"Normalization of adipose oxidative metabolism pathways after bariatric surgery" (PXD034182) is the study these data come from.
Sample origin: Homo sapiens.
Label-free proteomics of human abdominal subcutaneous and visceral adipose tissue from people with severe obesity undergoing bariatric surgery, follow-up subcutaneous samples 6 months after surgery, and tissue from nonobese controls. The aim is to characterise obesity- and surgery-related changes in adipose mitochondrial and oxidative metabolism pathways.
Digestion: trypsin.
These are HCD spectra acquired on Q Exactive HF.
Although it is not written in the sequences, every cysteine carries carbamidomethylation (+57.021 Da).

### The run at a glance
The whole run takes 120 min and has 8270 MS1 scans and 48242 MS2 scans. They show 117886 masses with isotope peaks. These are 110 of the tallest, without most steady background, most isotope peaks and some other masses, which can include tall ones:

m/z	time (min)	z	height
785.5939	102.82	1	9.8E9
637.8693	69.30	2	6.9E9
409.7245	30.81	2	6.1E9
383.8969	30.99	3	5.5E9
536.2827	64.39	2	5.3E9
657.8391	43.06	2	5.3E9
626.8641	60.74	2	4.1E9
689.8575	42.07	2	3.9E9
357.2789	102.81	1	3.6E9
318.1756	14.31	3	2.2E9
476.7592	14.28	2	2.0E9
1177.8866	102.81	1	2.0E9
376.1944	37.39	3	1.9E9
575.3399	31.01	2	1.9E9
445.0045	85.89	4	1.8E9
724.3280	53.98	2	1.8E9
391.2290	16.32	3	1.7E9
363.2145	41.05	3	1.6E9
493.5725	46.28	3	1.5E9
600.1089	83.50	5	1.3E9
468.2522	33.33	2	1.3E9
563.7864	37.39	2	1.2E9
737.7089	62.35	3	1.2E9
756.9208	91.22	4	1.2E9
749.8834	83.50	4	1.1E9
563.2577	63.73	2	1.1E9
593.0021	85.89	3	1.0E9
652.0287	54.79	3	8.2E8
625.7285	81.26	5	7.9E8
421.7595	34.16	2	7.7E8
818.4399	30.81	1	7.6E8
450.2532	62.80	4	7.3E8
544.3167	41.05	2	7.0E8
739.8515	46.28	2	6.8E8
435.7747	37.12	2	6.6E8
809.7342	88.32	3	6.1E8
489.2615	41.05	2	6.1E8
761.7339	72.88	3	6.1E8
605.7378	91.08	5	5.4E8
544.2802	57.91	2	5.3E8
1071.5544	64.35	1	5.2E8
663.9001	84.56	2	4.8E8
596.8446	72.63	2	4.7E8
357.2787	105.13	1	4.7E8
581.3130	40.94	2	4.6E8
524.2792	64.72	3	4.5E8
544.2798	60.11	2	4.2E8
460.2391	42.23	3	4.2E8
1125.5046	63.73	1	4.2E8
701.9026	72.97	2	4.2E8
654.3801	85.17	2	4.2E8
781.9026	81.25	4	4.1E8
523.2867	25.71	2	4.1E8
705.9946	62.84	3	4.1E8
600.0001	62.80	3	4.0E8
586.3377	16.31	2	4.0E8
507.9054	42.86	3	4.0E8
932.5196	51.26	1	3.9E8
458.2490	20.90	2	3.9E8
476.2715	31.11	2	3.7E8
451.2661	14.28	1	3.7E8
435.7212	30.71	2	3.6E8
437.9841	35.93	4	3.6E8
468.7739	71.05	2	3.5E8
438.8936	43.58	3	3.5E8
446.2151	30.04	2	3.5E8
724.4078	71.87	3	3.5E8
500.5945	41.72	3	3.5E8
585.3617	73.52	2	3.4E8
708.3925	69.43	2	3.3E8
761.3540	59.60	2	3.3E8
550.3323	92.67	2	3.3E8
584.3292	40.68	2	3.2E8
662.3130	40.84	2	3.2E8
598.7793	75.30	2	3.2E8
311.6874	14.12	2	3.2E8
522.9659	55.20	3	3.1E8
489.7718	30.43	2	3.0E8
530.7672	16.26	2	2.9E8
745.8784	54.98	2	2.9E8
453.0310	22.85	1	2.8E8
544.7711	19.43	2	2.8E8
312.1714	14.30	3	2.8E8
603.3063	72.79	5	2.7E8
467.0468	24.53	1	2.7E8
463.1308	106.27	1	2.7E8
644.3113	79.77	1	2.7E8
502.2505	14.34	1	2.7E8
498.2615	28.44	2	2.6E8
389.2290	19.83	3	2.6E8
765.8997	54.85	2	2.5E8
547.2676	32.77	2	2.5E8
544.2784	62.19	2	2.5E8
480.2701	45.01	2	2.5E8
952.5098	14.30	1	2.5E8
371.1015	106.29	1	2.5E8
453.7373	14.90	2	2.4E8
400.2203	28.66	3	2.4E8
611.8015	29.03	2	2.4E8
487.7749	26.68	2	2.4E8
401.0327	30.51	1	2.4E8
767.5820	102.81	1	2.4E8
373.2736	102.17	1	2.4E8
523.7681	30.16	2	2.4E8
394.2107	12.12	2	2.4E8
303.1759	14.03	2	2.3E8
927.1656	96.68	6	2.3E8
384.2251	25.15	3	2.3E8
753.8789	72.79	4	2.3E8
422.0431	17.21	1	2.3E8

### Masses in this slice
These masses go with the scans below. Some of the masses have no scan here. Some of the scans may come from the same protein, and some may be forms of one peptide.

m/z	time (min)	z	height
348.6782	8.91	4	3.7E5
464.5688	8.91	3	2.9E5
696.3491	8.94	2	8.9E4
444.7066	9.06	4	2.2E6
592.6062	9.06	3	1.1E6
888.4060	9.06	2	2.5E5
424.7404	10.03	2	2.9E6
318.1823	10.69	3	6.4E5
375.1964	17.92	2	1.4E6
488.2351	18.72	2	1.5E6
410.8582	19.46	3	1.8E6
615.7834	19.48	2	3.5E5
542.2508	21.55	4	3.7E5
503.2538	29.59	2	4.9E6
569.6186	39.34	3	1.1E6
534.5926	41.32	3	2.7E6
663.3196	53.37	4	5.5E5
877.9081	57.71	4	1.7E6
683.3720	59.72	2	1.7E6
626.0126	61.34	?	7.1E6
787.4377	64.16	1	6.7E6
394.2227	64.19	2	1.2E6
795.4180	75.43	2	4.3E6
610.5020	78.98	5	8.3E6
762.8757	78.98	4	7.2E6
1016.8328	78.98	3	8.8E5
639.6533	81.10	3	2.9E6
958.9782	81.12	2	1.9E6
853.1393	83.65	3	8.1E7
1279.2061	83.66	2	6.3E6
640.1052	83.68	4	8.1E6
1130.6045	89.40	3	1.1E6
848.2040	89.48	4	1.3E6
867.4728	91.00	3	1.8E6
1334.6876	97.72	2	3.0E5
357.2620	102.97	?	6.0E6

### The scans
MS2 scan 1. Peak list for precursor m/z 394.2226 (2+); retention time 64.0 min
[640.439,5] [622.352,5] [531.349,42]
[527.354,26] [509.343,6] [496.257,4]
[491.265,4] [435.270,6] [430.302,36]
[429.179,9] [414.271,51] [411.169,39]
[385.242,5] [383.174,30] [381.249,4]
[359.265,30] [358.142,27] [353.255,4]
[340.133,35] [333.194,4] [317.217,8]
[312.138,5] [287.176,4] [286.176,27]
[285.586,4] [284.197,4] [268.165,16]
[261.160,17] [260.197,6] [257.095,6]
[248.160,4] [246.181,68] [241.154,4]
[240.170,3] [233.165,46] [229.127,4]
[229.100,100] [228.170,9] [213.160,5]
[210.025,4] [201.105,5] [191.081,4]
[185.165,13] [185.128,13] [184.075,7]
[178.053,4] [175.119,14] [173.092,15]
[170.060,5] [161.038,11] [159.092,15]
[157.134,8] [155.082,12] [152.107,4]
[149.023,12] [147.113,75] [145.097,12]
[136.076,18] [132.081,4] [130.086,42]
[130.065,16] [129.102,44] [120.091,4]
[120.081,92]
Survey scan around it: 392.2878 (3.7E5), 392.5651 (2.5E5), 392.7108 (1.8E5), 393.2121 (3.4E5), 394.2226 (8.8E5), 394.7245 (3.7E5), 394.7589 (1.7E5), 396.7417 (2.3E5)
Possible peptides:
1. [Acetyl]-M[Oxidation]APIGLK: secure
Fragment annotation: y1-H2O 129.10, y1-NH3 130.09, y1 147.11, y2 260.20, int PIG 268.17, int IGL 284.20, y3 317.22, b3-H2O 340.13, b3 358.14, int PIGL 381.25, y4 430.30, y5 527.35

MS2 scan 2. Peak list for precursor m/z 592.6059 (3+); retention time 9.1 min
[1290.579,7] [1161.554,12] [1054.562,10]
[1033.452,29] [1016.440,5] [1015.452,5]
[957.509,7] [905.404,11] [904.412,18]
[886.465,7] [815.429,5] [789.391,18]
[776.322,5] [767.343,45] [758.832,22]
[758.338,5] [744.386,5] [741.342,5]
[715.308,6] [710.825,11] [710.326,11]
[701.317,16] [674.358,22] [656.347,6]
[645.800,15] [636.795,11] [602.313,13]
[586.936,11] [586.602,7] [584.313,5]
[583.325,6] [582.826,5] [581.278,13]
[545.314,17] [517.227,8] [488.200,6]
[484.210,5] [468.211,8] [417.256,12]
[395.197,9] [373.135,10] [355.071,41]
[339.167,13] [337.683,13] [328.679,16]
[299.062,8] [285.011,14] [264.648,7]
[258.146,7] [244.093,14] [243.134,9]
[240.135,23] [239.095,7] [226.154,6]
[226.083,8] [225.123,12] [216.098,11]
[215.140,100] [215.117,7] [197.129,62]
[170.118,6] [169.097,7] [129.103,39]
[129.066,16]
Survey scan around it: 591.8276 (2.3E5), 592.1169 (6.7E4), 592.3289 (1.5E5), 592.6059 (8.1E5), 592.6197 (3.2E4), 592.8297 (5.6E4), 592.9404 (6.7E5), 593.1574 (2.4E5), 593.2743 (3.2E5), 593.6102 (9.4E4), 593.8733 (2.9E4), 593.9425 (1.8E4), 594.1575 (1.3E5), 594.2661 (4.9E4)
Possible peptides:
1. EINEEKEDDEQNRK: secure
Fragment annotation: y1-H2O 129.10, a2 215.14, int NE-CO 216.10, b2-H2O 225.12, int NE-H2O 226.08, int EK-H2O 240.14, b2 243.13, int NE 244.09, int EK 258.15, y4-NH3++ 264.65, y5-H2O++ 328.68, y5++ 337.68, b3-H2O 339.17, int NEE 373.14, y6++ 395.20, y3 417.26, b4-H2O 468.21, int KEDD 488.20, y8++ 517.23, y4 545.31, y9++ 581.28, precursor-H2O+++ 586.60, precursor-NH3+++ 586.94, y10-H2O++ 636.80, y10++ 645.80, y5-H2O 656.35, y5 674.36, y11-H2O++ 701.32, y11++ 710.33, y11++ 13C 710.83, y12-H2O++ 758.34, y12-NH3++ 758.83, y12++ 767.34, y6 789.39, y7 904.41, y8-H2O 1015.45, y8 1033.45, y9 1161.55, y10 1290.58

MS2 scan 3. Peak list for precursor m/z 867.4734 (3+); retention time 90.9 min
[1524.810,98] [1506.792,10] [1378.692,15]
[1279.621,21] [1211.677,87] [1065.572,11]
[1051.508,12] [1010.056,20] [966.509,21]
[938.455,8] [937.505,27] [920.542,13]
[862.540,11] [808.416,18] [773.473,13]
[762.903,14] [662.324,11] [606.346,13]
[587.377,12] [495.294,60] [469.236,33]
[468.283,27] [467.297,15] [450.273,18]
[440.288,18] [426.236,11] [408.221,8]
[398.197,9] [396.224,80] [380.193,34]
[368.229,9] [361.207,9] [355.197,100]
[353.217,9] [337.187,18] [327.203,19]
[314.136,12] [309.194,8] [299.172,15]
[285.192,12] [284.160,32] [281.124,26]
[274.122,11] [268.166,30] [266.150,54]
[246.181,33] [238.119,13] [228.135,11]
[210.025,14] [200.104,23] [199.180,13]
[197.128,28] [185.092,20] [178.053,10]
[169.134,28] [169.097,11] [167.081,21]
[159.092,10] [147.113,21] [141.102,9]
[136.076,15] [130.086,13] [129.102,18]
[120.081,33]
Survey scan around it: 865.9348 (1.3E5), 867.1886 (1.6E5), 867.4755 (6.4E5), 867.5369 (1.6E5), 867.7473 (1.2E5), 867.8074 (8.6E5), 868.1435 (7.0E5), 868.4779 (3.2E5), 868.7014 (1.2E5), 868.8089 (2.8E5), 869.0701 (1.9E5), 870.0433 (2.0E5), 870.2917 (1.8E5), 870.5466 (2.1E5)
Possible peptides: not identified

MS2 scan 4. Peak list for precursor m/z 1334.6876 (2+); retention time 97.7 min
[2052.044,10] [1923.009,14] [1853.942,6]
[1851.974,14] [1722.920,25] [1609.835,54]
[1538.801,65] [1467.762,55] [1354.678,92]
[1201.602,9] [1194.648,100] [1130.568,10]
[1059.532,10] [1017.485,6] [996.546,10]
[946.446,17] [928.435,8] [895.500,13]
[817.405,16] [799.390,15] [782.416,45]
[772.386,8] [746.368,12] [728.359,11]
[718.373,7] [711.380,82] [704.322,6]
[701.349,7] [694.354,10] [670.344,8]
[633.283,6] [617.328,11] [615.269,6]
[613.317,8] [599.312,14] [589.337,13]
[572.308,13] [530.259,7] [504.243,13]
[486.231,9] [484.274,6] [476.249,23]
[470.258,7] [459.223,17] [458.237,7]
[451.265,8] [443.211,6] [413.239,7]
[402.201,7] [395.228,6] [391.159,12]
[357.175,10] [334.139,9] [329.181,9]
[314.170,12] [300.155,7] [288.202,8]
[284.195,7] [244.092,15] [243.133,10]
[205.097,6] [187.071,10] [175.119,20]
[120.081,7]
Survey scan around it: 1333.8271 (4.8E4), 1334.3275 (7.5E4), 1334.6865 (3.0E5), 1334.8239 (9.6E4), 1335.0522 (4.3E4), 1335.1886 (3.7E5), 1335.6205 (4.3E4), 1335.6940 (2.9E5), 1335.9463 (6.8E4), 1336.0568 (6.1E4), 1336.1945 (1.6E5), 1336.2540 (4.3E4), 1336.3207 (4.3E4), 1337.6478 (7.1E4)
Possible peptides:
1. FGEGLLEAELAALCPTTLAPYYLR: secure
Fragment annotation: imm. F 120.08, y1 175.12, int GE 187.07, b2 205.10, int LE 243.13, int GEG 244.09, int GLL 284.20, y2 288.20, int EGL 300.16, int LEA 314.17, b3 334.14, int GEGL 357.18, b4 391.16, int EGLL 413.24, int LEAE 443.21, y3 451.27, a5 476.25, int PTTLA 484.27, b5-H2O 486.23, b5 504.24, a6 589.34, b6-H2O 599.31, b6 617.33, y5-NH3 694.35, y5 711.38, a7 718.37, b7-H2O 728.36, b7 746.37, y6 782.42, b8-H2O 799.39, b8 817.41, y7 895.50, b9-H2O 928.44, b9 946.45, y8 996.55, b10 1059.53, b11 1130.57, y10 1194.65, b12 1201.60, y11 1354.68, y12 1467.76, y13 1538.80, y14 1609.84, y15 1722.92, y16 1851.97, y17 1923.01, y18 2052.04

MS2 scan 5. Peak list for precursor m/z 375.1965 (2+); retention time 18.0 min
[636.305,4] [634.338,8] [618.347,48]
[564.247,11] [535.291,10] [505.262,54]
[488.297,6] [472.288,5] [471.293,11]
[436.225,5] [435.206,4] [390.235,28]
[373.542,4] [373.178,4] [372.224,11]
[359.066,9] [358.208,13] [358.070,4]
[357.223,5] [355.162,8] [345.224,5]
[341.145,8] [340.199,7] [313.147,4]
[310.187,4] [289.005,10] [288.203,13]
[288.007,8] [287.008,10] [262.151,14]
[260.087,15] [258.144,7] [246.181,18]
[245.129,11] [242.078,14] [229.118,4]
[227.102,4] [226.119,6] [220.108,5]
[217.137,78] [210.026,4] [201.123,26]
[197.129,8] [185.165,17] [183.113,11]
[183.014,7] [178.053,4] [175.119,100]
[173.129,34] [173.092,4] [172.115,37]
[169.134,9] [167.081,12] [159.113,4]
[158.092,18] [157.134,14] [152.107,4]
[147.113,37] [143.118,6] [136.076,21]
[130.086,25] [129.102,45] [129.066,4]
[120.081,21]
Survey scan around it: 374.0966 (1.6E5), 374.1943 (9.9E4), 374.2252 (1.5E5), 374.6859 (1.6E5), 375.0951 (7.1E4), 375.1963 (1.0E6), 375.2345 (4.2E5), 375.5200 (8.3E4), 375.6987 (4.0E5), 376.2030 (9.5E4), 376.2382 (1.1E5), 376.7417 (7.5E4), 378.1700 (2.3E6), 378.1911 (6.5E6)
Possible peptides:
1. MLDGSVK: secure
Fragment annotation: y1-H2O 129.10, y1-NH3 130.09, y1 147.11, a2 217.14, int DGS-H2O 242.08, b2 245.13, y2 246.18, int DGS 260.09, y4-H2O 372.22, y4 390.24, y5 505.26, y6 618.35

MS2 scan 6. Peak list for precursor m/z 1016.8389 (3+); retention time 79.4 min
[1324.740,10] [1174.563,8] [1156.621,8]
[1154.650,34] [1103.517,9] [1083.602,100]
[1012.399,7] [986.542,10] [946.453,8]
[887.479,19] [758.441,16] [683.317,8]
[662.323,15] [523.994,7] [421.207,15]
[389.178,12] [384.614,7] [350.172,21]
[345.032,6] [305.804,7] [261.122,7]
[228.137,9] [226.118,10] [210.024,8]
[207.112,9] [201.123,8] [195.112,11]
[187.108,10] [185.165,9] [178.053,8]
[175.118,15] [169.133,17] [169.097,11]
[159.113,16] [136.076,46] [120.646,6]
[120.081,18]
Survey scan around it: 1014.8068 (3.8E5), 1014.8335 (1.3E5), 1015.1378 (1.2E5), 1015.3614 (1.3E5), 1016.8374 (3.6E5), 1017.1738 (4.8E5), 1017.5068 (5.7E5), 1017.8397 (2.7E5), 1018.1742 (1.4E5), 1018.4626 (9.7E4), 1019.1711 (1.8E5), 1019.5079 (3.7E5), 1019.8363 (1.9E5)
Possible peptides:
1. SVYAVSSNHSAAYNGTDGLAPVEVEELLR: probable
Fragment annotation: imm. Y 136.08, a2 159.11, b2-H2O 169.10, y1 175.12, b2 187.11, b3 350.17, b4 421.21, y6 758.44, y7 887.48, y8 986.54, y9 1083.60, b11 1103.52, y10 1154.65, b12 1174.56, y12 1324.74

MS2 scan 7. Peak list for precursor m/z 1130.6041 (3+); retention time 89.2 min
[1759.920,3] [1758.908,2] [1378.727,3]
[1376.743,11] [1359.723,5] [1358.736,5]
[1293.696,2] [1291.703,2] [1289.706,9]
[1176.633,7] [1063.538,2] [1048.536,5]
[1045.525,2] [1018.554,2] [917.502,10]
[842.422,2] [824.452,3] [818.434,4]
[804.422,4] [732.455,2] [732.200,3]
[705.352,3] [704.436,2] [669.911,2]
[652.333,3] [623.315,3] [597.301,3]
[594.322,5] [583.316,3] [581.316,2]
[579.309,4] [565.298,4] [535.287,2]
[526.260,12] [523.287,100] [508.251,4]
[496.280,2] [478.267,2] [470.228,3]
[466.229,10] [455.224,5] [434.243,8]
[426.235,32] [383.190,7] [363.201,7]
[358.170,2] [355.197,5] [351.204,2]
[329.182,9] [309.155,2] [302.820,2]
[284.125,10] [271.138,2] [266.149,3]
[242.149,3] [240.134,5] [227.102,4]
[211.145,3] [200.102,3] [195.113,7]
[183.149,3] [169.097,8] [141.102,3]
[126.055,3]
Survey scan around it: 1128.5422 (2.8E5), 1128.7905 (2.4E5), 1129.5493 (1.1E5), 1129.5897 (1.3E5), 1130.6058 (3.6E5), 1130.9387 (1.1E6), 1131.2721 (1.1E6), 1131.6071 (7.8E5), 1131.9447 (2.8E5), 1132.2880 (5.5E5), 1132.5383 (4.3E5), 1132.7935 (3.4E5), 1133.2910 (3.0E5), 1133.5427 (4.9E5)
Possible peptides:
1. LPPGVDPAAVTSALSPEGVLSIQAAPASAQAPPPAAA: probable
Fragment annotation: int PA-CO 141.10, int PA 169.10, a2 183.15, int PP 195.11, int QA 200.10, b2 211.15, int PE 227.10, int PAA 240.13, int IQ 242.15, int APP 266.15, int QAA 271.14, int DPA 284.13, y4 329.18, int PPGV 351.20, int ASAQ 358.17, int APPP 363.20, int VDPA 383.19, y5 426.24, int PASAQ 455.22, int PPGVD 466.23, y6 523.29, int PASAQA 526.26, b6 579.31, y7 594.32, y8-NH3 705.35, b9 818.43, b10 917.50, b11 1018.55, y12 1048.54, b13 1176.63, b14 1289.71, b15-H2O 1358.74, b15 1376.74, b19 1758.91, b19 13C 1759.92

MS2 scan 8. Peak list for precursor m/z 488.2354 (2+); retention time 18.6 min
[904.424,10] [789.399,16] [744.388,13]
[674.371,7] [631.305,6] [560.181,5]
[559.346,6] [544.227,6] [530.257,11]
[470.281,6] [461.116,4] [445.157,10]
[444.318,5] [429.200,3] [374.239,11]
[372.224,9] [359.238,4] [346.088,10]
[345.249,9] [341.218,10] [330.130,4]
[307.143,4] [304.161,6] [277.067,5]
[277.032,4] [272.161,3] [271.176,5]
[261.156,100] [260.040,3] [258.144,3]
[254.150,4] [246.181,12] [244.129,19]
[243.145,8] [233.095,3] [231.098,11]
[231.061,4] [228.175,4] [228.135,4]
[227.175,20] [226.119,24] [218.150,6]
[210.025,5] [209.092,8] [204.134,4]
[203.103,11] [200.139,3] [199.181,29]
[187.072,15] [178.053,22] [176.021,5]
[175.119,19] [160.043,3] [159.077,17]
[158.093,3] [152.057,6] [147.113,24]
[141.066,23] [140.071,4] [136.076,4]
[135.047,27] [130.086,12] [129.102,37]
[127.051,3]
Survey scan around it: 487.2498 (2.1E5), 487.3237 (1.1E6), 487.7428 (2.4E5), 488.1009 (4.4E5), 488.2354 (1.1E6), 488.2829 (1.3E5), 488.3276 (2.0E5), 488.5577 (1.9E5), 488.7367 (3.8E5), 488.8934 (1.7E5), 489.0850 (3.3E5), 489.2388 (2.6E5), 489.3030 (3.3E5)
Possible peptides:
1. ADDDDVVVK: secure
Fragment annotation: y1-H2O 129.10, y1-NH3 130.09, y1 147.11, a2 159.08, b2 187.07, y2 246.18, y3 345.25, y4 444.32, y5 559.35, y6 674.37, y7 789.40, y8 904.42

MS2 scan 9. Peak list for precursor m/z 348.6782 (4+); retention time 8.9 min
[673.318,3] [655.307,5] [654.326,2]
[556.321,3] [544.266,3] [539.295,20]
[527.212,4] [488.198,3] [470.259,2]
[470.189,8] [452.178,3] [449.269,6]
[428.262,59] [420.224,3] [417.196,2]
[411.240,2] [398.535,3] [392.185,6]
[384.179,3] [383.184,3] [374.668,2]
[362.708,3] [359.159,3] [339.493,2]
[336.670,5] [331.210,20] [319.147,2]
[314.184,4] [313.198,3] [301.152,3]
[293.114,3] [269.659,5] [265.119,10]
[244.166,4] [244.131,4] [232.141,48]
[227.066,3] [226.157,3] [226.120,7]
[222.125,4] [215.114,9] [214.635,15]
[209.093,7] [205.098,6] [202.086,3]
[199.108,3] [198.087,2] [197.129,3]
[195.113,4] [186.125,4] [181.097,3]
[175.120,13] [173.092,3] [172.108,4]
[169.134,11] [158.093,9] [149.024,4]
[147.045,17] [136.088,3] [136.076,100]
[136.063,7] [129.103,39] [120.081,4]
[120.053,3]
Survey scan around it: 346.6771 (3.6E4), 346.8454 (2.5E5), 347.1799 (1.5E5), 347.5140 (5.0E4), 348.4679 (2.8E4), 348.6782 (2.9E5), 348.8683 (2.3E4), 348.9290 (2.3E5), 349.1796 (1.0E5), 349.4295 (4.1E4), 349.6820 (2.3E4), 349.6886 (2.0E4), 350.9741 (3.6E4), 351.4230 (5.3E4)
Possible peptides:
1. YEDKDGKQPVGR: secure
Fragment annotation: imm. Y 136.08, y1-NH3 158.09, int PV-CO 169.13, y1 175.12, int GK 186.13, int PV 197.13, y4++ 214.64, y2-NH3 215.11, int QP 226.12, y2 232.14, int DK 244.13, a2 265.12, b2 293.11, int KDG 301.15, y3-H2O 313.20, y3-NH3 314.18, y3 331.21, int DKD 359.16, y7-NH3++ 362.71, y4-NH3 411.24, y8-NH3++ 420.22, y4 428.26, int EDKD 488.20, y5-NH3 539.30, y5 556.32

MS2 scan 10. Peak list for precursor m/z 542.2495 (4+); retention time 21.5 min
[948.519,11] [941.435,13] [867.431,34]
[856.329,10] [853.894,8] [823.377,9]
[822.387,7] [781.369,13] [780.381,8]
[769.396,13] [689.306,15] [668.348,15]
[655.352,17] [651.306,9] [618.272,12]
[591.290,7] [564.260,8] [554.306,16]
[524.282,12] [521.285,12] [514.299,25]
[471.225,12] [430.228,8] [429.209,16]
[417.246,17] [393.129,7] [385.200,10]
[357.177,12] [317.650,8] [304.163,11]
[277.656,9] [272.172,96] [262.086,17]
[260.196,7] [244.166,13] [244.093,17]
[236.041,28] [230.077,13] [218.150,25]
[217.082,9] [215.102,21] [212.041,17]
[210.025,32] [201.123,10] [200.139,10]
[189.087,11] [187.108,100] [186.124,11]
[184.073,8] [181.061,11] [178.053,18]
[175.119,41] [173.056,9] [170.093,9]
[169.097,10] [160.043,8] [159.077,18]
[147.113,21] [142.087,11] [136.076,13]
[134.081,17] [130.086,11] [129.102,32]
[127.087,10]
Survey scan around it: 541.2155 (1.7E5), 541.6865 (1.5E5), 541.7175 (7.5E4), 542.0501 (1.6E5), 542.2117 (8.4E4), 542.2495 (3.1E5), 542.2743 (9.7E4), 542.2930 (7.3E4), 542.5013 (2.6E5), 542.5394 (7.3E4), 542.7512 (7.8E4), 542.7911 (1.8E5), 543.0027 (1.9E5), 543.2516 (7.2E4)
Possible peptides:
1. DVTGSPRPGGDGEGDTNHIER: secure
Fragment annotation: y1 175.12, a2 187.11, b2 215.10, int GGD 230.08, int GEG 244.09, y4++ 277.66, y2 304.16, y6++ 385.20, y3 417.25, y8++ 471.23, y4 554.31, y10++ 564.26, y19+++ 651.31, y5 668.35, y6 769.40, y16++ 853.89, b9 867.43, y8 941.44

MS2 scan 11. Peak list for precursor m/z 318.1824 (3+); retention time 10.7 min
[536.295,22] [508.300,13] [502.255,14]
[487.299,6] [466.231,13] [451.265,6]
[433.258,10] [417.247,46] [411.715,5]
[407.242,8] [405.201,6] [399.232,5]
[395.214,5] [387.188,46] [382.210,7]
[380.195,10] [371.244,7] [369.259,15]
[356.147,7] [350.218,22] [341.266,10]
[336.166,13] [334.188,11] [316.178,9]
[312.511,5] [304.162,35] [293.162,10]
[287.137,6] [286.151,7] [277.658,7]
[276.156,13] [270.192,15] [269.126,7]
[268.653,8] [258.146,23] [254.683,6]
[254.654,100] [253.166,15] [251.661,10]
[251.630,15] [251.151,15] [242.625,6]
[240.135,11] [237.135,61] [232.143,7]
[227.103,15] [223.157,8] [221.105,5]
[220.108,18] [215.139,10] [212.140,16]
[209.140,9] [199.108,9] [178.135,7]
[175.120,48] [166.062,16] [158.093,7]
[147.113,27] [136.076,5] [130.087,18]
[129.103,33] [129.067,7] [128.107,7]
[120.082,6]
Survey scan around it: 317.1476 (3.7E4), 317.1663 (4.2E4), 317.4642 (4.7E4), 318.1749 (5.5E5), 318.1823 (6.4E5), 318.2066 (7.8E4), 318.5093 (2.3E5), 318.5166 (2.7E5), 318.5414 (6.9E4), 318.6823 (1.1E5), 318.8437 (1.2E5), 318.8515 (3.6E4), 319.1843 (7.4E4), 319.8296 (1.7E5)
Possible peptides:
1. LREHLER: secure
Fragment annotation: y1-NH3 158.09, y1 175.12, b2-NH3 253.17, b4++ 268.65, b2 270.19, y4++ 277.66, y2-H2O 286.15, y2-NH3 287.14, y2 304.16, precursor-NH3+++ 312.51, a3 371.24, int EHL 380.20, b3-NH3 382.21, b3 399.23, y6-NH3++ 411.72, y3 417.25, a4 508.30, b4 536.30
Probable second peptide in the scan: VHLTPEEK (3+), giving y1 147.11, b2 237.14, y2 276.16, b3 350.22, y3 405.20, b4 451.27, y4 502.26

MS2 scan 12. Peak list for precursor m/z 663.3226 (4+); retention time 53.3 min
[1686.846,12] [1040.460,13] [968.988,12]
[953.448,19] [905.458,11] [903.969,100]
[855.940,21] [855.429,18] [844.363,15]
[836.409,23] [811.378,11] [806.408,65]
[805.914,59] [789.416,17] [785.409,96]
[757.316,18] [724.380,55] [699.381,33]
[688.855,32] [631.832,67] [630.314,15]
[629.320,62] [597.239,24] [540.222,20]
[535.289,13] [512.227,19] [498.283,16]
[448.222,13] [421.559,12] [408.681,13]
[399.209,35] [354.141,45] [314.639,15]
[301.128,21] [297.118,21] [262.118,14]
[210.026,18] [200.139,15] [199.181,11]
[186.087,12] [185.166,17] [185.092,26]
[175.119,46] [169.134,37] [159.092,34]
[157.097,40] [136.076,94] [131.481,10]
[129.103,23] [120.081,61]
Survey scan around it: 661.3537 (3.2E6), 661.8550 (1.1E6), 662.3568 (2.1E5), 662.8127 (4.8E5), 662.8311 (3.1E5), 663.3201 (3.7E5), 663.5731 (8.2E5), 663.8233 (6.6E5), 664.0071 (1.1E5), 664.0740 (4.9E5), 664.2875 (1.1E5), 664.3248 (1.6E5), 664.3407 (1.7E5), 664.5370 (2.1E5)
Possible peptides:
1. SPTEYHEPVYANPFYRPTTPQR: probable
Fragment annotation: imm. F 120.08, imm. Y 136.08, a2 157.10, y1 175.12, b2 185.09, int AN 186.09, int YH 301.13, y10+++ 421.56, int VYAN 448.22, y10++ 631.83, y11++ 688.86, y6 699.38, y12++ 724.38, int PTEYHE 757.32, y13++ 805.91, b7 844.36, y14++ 855.43, y15++ 903.97, b9 1040.46

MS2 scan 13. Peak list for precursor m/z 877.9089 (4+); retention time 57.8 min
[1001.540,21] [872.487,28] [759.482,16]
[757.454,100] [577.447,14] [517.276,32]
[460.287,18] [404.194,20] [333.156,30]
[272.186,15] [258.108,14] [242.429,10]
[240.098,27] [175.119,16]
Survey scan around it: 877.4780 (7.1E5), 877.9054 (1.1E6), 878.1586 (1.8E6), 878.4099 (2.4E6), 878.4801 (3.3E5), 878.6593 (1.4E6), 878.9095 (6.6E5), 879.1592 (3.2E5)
Possible peptides:
1. EQEESLGSPVHHSPFDAQTTGDGTEDPSLTALR: uncertain
Fragment annotation: y1 175.12, b2-H2O 240.10, b2 258.11, y4 460.29, y7 757.45, y8 872.49, y9 1001.54

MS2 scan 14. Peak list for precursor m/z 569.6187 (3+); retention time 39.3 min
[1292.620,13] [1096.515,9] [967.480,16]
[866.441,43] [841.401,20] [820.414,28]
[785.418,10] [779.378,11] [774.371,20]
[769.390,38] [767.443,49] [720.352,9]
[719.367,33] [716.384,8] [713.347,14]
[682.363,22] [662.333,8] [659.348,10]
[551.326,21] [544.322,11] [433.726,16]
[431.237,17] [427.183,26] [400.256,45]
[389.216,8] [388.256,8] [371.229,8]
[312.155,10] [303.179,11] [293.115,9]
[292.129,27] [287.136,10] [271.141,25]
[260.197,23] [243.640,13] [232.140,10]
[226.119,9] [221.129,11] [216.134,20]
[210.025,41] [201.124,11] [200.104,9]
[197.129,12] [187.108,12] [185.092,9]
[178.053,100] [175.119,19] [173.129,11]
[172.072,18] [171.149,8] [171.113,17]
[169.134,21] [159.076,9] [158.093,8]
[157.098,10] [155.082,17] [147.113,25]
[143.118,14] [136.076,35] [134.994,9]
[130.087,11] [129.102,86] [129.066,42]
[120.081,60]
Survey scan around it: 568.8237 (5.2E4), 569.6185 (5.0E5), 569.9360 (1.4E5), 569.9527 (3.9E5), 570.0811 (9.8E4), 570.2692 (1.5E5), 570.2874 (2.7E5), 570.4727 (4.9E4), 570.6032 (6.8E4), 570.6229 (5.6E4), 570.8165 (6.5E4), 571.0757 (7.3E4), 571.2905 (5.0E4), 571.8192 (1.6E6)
Possible peptides:
1. GAASKPVDDPSMYQLK: secure
Fragment annotation: b2 129.07, y1-H2O 129.10, y1-NH3 130.09, imm. Y 136.08, y1 147.11, b3 200.10, y2 260.20, b4 287.14, int PVD 312.16, y3-NH3 371.23, y3 388.26, int PVDD 427.18, y7++ 433.73, y4 551.33, y5 682.36, y6 769.39, b9 841.40, y7 866.44, y9 1096.52, y11 1292.62

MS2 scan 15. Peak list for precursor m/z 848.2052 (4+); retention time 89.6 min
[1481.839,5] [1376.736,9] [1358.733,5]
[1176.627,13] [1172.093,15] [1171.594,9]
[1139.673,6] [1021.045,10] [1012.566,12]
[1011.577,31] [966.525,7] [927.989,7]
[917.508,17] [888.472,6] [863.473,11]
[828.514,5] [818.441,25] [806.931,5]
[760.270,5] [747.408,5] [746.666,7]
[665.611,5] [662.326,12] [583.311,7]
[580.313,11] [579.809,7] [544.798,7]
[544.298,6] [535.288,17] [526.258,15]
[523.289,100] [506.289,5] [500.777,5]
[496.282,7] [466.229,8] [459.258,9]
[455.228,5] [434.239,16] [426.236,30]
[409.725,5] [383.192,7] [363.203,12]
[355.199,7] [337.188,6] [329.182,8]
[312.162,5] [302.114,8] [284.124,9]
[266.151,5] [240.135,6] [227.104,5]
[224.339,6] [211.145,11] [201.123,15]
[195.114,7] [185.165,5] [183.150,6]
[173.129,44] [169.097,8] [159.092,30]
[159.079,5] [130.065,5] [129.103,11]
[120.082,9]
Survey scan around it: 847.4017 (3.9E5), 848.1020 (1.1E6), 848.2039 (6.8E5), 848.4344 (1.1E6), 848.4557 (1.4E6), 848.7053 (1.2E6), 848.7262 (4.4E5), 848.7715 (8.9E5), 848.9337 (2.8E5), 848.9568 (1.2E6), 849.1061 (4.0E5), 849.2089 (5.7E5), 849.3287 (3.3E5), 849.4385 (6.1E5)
Same neutral mass as scan 7, at another charge and at about the same time. Shared peaks include scan 7's b2, b9, b10, b13, b15, y4, y5 and y6.
Possible peptides:
1. LPPGVDPAAVTSALSPEGVLSIQAAPASAQAPPPAAA: probable
Fragment annotation: a2 183.15, b2 211.15, int PAA 240.14, int APP 266.15, int DPA 284.12, y4 329.18, int PPAA 337.19, int APPP 363.20, int VDPA 383.19, y5 426.24, int PPPAA 434.24, int PASAQ 455.23, int PPGVD 466.23, y6 523.29, int PEGVLS 583.31, b8 747.41, b9 818.44, b10 917.51, b13 1176.63, b15-H2O 1358.73, b15 1376.74

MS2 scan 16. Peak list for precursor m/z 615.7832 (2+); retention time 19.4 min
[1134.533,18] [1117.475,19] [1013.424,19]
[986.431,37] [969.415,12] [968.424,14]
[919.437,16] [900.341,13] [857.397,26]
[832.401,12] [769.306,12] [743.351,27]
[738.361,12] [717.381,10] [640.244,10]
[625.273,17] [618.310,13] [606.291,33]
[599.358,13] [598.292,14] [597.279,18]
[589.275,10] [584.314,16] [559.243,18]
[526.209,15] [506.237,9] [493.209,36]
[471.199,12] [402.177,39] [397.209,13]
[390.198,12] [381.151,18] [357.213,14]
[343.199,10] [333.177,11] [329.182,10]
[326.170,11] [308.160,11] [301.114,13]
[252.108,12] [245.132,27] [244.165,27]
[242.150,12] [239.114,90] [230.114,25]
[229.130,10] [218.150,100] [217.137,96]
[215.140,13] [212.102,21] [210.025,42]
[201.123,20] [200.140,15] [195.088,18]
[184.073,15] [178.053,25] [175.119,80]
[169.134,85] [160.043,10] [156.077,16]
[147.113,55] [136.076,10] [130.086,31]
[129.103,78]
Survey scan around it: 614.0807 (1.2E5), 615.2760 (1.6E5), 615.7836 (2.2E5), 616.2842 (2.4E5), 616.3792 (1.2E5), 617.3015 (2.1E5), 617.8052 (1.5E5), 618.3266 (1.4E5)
Possible peptides:
1. IMENHICDAK: secure
Fragment annotation: y1-H2O 129.10, y1-NH3 130.09, y1 147.11, y2-H2O 200.14, y2-NH3 201.12, a2 217.14, y2 218.15, b2 245.13, int NH 252.11, y3 333.18, int ENH 381.15, y4 493.21, int HICD 526.21, y9++ 559.24, a5 597.28, y5 606.29, b5 625.27, b6 738.36, y6 743.35, y7 857.40, y8-H2O 968.42, y8-NH3 969.42, y8 986.43, b8 1013.42, y9 1117.48

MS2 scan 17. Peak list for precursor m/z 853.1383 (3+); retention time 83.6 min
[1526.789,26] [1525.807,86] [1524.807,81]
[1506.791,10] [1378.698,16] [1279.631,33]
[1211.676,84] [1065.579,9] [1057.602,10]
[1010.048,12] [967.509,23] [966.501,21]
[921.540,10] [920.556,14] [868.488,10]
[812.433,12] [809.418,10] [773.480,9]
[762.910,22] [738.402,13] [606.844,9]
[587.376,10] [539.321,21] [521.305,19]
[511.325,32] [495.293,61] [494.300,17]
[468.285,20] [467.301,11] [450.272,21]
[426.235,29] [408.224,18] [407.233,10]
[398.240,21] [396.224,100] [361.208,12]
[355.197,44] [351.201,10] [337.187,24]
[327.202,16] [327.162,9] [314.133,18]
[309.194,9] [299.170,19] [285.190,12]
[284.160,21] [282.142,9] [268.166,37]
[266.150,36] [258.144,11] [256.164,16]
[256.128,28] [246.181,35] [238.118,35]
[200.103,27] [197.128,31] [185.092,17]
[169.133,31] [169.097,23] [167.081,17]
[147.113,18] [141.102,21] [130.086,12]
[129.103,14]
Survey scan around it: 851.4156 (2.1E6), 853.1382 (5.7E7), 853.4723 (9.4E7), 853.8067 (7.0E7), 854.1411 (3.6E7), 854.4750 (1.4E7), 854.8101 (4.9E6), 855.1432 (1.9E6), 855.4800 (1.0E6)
Possible peptides:
1. APSVALPVAQVPTDPGHFSVLLDVK: secure
Fragment annotation: y1-H2O 129.10, y1-NH3 130.09, a2 141.10, y1 147.11, int PS-H2O 167.08, b2 169.10, int PV-CO 169.13, int PS 185.09, int PV 197.13, int AQ 200.10, b3-H2O 238.12, y2 246.18, b3 256.13, int SVA 258.14, int PSV-H2O 266.15, int PVA 268.17, int PSV 284.16, y5-H2O++ 285.19, int VAQ 299.17, int PTD 314.13, a4 327.20, b4-H2O 337.19, b4 355.20, y3 361.21, int PVAQ 396.22, a5 398.24, b5-H2O 408.22, b5 426.24, int PSVAL 468.29, int PVAQV 495.29, a6 511.33, b6-H2O 521.31, b6 539.32, y5 587.38, y14++ 762.91, y7 773.48, y15++ 812.43, y8 920.56, y19++ 1010.05, y9 1057.60, y11 1211.68, y14-H2O 1506.79, y14 1524.81, y14 13C 1525.81

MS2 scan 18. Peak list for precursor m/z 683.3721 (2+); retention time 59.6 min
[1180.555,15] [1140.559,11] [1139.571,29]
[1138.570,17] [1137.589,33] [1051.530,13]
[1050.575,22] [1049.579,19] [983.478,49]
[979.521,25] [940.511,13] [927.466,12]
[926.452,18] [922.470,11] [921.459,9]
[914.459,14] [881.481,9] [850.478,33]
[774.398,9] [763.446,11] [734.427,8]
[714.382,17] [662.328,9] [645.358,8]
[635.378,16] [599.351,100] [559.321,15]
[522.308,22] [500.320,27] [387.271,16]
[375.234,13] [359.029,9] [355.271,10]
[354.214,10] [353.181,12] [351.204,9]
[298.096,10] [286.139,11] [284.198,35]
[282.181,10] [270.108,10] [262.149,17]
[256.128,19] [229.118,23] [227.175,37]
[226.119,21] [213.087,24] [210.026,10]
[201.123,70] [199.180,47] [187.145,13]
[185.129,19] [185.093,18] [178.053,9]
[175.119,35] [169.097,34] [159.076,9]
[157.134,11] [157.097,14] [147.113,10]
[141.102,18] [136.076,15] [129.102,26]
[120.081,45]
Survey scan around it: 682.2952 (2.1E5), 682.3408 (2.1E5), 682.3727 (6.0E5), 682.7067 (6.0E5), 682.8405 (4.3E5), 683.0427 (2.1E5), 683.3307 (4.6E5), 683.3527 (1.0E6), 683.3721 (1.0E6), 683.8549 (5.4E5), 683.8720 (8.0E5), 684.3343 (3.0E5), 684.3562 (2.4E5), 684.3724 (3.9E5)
Possible peptides:
1. ILGVGPDDPDLVR: secure
Fragment annotation: y1 175.12, a2 199.18, b2 227.18, int GPD 270.11, b3 284.20, y3 387.27, y5 599.35, y6 714.38, y8 926.45, y9 983.48, y11 1139.57
Probable second peptide in the scan: DLGTESQIFISR (2+), giving b2 229.12, y2 262.15, b3 286.14, y3 375.23, y4 522.31, y6 763.45, y7 850.48, y8 979.52, y10 1137.59

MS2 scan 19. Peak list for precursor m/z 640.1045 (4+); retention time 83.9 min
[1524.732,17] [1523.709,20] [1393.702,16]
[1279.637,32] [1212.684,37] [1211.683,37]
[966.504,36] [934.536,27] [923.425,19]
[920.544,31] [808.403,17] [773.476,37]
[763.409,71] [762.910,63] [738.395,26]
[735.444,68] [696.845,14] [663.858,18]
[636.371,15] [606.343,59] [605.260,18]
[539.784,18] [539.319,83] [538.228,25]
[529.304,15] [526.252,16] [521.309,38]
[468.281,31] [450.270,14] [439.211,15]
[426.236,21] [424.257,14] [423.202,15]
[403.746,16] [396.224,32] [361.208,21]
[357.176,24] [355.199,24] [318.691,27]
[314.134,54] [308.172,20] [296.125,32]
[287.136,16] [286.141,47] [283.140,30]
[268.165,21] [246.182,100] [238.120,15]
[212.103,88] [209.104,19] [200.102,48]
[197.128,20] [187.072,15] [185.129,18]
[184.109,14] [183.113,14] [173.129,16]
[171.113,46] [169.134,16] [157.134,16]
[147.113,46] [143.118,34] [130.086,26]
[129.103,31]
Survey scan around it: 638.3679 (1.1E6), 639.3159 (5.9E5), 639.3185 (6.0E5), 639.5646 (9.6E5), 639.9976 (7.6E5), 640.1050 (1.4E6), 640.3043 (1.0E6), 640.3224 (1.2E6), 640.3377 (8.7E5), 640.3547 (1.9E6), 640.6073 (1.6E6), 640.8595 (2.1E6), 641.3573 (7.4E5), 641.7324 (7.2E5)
Same neutral mass as scan 17, at another charge and at about the same time. The peaks in common include that scan's b6, y1, y2, y3, y7, y8, y11 and y14++.
Possible peptides:
1. APSVALPVAQVPTDPGHFSVLLDVK: secure
Fragment annotation: y1-H2O 129.10, y1-NH3 130.09, y1 147.11, b3-H2O 238.12, y2 246.18, int PVA 268.17, int PTD-H2O 296.13, int PTD 314.13, b4 355.20, y3 361.21, int PVAQ 396.22, b5 426.24, int PGHF 439.21, int PSVAL 468.28, b6-H2O 521.31, y9++ 529.30, b6 539.32, y11++ 606.34, b7 636.37, y12++ 663.86, b8 735.44, y14++ 762.91, y14++ 13C 763.41, y7 773.48, y8 920.54, b10 934.54, y11 1211.68, y11 13C 1212.68

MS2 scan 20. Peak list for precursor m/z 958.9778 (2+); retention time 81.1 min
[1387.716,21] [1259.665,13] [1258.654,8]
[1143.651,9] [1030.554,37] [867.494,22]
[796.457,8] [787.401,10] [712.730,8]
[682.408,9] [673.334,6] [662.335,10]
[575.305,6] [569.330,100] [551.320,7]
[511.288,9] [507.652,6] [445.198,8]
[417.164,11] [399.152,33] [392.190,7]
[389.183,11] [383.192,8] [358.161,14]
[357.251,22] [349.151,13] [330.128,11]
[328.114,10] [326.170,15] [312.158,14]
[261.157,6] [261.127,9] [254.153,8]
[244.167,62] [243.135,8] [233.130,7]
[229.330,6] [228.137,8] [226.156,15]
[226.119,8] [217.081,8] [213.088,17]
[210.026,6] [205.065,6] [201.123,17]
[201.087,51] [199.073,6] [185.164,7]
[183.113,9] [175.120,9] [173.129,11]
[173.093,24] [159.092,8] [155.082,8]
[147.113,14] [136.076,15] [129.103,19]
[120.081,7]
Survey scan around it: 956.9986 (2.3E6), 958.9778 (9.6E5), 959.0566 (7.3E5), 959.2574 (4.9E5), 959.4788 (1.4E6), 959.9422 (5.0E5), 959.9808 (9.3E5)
Possible peptides:
1. AEESIEDIYANIPDLPK: secure
Fragment annotation: y1-H2O 129.10, imm. Y 136.08, y1 147.11, a2 173.09, int SI-CO 173.13, int SI-H2O 183.11, int ES-H2O 199.07, b2 201.09, int SI 201.12, int PD 213.09, int ES 217.08, y2-H2O 226.16, int NI 228.14, int IE 243.14, y2 244.17, int IPD 326.17, b3 330.13, int YAN 349.15, y3 357.25, int IED 358.16, b4-H2O 399.15, b4 417.16, y5-H2O 551.32, y5 569.33, y6 682.41, y7 796.46, y8 867.49, y9 1030.55, y10 1143.65, y11 1258.65, y12 1387.72

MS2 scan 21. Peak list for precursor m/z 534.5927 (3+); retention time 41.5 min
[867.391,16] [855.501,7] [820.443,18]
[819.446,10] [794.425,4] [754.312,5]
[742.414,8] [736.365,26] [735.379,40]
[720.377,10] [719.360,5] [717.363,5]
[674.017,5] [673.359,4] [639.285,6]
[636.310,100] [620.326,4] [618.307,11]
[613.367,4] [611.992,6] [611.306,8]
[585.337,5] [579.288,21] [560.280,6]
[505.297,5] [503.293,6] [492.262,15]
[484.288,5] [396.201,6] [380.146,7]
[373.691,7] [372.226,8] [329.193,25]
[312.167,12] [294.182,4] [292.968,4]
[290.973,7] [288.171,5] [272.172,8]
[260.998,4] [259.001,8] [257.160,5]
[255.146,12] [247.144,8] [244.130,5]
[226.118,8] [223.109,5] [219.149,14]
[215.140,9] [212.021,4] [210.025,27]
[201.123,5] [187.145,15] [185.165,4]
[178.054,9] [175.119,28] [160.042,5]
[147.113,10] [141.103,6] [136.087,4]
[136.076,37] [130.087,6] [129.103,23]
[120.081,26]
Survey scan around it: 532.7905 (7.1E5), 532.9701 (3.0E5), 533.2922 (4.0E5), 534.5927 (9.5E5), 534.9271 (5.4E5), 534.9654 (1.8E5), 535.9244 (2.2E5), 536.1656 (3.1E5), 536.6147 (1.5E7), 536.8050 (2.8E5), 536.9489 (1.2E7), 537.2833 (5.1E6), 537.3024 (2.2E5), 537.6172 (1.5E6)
Possible peptides:
1. IDKTDYMVGSYGPR: secure
Fragment annotation: imm. Y 136.08, y1 175.12, a2 201.12, int DK 244.13, y2-NH3 255.15, y2 272.17, y3-NH3 312.17, y3 329.19, int TDY 380.15, y5 579.29, y6 636.31, y7-H2O 717.36, y7 735.38, b7 867.39

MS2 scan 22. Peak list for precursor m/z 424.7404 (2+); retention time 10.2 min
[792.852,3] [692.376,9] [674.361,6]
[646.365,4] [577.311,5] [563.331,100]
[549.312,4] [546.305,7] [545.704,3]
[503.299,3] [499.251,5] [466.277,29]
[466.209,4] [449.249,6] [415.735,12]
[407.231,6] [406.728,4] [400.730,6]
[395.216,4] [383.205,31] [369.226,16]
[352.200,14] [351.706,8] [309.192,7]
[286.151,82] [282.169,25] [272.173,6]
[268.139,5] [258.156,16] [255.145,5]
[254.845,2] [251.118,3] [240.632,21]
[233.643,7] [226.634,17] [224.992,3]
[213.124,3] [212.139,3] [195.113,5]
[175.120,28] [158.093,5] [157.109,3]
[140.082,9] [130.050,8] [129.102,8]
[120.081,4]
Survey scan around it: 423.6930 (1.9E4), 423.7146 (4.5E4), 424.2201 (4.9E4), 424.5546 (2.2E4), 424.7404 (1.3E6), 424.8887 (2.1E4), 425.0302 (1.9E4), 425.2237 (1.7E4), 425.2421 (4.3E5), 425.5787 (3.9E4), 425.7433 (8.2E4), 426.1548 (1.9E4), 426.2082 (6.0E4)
Possible peptides: not identified

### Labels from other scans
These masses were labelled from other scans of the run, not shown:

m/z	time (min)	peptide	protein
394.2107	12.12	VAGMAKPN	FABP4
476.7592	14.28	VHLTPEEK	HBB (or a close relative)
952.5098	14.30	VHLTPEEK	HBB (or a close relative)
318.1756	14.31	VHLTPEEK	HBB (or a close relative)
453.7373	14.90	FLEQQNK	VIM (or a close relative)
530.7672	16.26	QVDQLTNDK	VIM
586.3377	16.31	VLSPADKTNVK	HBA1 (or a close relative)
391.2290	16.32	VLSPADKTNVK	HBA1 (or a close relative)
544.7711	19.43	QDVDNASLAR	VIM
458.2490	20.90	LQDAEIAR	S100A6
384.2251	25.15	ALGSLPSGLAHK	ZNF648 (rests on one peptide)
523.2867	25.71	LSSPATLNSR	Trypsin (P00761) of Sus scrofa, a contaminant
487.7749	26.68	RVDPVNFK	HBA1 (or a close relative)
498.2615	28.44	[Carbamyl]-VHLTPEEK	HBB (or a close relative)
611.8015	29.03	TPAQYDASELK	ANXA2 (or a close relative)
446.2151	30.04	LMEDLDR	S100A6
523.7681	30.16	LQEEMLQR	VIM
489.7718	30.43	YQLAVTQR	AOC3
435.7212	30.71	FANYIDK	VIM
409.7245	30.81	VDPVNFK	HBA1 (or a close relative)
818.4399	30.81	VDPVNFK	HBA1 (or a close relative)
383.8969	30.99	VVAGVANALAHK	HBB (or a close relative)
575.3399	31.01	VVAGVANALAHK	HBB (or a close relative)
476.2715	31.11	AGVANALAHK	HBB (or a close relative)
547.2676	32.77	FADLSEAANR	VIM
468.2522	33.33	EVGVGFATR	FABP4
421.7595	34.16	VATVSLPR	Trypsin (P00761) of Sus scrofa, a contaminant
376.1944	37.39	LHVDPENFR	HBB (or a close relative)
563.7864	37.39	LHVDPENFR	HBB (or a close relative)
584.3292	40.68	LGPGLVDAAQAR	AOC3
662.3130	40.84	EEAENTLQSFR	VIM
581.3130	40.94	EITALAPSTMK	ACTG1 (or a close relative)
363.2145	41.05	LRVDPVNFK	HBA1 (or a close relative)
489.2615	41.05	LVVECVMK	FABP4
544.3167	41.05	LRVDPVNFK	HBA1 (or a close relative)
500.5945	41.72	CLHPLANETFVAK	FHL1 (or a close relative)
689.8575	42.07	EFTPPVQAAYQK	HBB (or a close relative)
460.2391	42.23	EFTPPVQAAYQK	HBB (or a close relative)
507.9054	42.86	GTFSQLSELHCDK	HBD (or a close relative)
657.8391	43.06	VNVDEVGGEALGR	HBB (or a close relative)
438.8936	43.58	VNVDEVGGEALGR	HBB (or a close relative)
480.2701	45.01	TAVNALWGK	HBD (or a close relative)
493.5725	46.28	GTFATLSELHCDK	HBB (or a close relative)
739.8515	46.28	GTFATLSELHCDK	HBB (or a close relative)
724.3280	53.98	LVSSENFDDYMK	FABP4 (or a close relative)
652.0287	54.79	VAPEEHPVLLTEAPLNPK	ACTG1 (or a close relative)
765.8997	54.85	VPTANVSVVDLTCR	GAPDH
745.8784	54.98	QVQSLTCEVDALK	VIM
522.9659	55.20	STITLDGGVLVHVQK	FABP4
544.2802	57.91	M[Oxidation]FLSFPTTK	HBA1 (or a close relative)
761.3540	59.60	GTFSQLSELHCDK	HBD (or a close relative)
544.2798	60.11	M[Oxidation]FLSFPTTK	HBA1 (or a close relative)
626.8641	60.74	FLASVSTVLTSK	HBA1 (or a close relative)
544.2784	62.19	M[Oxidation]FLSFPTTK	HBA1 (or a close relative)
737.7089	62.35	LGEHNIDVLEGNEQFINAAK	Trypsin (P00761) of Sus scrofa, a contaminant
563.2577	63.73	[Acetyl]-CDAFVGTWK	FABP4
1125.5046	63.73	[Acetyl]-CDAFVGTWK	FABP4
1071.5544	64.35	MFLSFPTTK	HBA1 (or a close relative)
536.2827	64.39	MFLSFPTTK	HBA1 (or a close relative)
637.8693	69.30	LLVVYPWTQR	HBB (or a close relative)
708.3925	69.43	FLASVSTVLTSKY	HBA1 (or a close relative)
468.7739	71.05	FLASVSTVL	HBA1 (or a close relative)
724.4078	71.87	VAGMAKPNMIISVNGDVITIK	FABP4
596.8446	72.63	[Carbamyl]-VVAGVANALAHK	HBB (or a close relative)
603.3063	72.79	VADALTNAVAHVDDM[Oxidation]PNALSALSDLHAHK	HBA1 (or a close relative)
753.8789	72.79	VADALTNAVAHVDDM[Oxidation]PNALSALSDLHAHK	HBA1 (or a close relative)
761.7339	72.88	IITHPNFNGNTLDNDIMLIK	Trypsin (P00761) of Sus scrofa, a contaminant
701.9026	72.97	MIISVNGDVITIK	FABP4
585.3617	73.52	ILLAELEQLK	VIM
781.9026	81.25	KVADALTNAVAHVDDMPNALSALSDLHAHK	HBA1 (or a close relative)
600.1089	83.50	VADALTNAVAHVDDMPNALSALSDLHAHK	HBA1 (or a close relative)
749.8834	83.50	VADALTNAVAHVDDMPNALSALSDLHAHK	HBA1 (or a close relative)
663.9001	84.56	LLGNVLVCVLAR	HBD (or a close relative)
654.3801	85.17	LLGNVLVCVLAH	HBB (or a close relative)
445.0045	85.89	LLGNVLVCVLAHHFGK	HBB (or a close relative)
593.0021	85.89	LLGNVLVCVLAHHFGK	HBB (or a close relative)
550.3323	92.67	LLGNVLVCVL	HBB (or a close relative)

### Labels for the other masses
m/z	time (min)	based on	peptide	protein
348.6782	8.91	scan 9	YEDKDGKQPVGR	AKR7A2 (or a close relative)
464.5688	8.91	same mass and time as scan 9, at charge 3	YEDKDGKQPVGR	AKR7A2 (or a close relative)
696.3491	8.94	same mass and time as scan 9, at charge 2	YEDKDGKQPVGR	AKR7A2 (or a close relative)
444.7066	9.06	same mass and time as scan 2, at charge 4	EINEEKEDDEQNRK	PALMD
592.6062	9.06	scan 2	EINEEKEDDEQNRK	PALMD
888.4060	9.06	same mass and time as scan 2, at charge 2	EINEEKEDDEQNRK	PALMD
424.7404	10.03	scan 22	no label	-
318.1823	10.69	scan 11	LREHLER	FCGRT (or a close relative)
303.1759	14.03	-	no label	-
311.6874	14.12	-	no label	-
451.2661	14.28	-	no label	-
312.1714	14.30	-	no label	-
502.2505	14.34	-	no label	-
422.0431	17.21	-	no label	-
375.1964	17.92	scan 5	MLDGSVK	TLN2
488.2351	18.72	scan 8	ADDDDVVVK	TLN2
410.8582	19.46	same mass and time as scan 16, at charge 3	IMENHICDAK	TPSB2 (or a close relative)
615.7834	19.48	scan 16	IMENHICDAK	TPSB2 (or a close relative)
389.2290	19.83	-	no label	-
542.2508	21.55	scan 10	DVTGSPRPGGDGEGDTNHIER	ITIH5
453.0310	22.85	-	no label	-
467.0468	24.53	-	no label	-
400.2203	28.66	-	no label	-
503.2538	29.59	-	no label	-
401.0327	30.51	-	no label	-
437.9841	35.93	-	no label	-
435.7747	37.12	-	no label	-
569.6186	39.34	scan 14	GAASKPVDDPSMYQLK	TLN2
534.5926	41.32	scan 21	IDKTDYMVGSYGPR	ARHGDIA
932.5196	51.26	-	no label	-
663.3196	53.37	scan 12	SPTEYHEPVYANPFYRPTTPQR	PALMD
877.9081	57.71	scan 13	EQEESLGSPVHHSPFDAQTTGDGTEDPSLTALR (uncertain)	PALMD, if the peptide is right
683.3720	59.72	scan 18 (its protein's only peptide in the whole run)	ILGVGPDDPDLVR	LSS (rests on one peptide)
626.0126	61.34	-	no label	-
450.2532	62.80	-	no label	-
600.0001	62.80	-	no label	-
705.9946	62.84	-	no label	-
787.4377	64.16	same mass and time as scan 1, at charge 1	[Acetyl]-M[Oxidation]APIGLK	STXBP1
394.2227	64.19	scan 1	[Acetyl]-M[Oxidation]APIGLK	STXBP1
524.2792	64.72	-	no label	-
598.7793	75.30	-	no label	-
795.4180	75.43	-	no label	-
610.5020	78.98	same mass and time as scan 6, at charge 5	SVYAVSSNHSAAYNGTDGLAPVEVEELLR	PALMD
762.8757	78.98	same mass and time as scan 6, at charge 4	SVYAVSSNHSAAYNGTDGLAPVEVEELLR	PALMD
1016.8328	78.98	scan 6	SVYAVSSNHSAAYNGTDGLAPVEVEELLR	PALMD
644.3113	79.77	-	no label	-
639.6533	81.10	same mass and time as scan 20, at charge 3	AEESIEDIYANIPDLPK	PALMD
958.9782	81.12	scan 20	AEESIEDIYANIPDLPK	PALMD
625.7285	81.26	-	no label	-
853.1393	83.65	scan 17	APSVALPVAQVPTDPGHFSVLLDVK	HSPB6
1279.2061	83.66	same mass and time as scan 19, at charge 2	APSVALPVAQVPTDPGHFSVLLDVK	HSPB6
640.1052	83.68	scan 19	APSVALPVAQVPTDPGHFSVLLDVK	HSPB6
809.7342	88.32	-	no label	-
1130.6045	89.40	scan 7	LPPGVDPAAVTSALSPEGVLSIQAAPASAQAPPPAAA	HSPB6
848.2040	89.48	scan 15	LPPGVDPAAVTSALSPEGVLSIQAAPASAQAPPPAAA	HSPB6
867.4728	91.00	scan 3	no label	-
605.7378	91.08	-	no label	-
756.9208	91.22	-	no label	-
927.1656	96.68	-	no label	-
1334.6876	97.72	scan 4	FGEGLLEAELAALCPTTLAPYYLR	HSPB6
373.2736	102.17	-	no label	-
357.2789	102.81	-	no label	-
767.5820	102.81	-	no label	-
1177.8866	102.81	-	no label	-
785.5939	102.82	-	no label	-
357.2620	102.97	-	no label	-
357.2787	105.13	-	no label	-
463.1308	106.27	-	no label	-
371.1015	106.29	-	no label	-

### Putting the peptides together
- Scans 2, 6, 12 and 20: 4 peptides of Palmdelphin (PALMD, Q9NP74). These scans cover residues 132-148, 158-171, 216-244 and 253-274 of its 551 residues. Scan 13 may belong here too.
- Scans 4, 7, 15, 17 and 19: 3 peptides of Heat shock protein beta-6 (HSPB6, O14558). These scans cover residues 33-81 and 123-159 of its 160 residues.
- Scans 5, 8 and 14: 3 peptides of Talin-2 (TLN2, Q9Y4G6). These scans cover residues 94-100, 2101-2116 and 2483-2491 of its 2542 residues.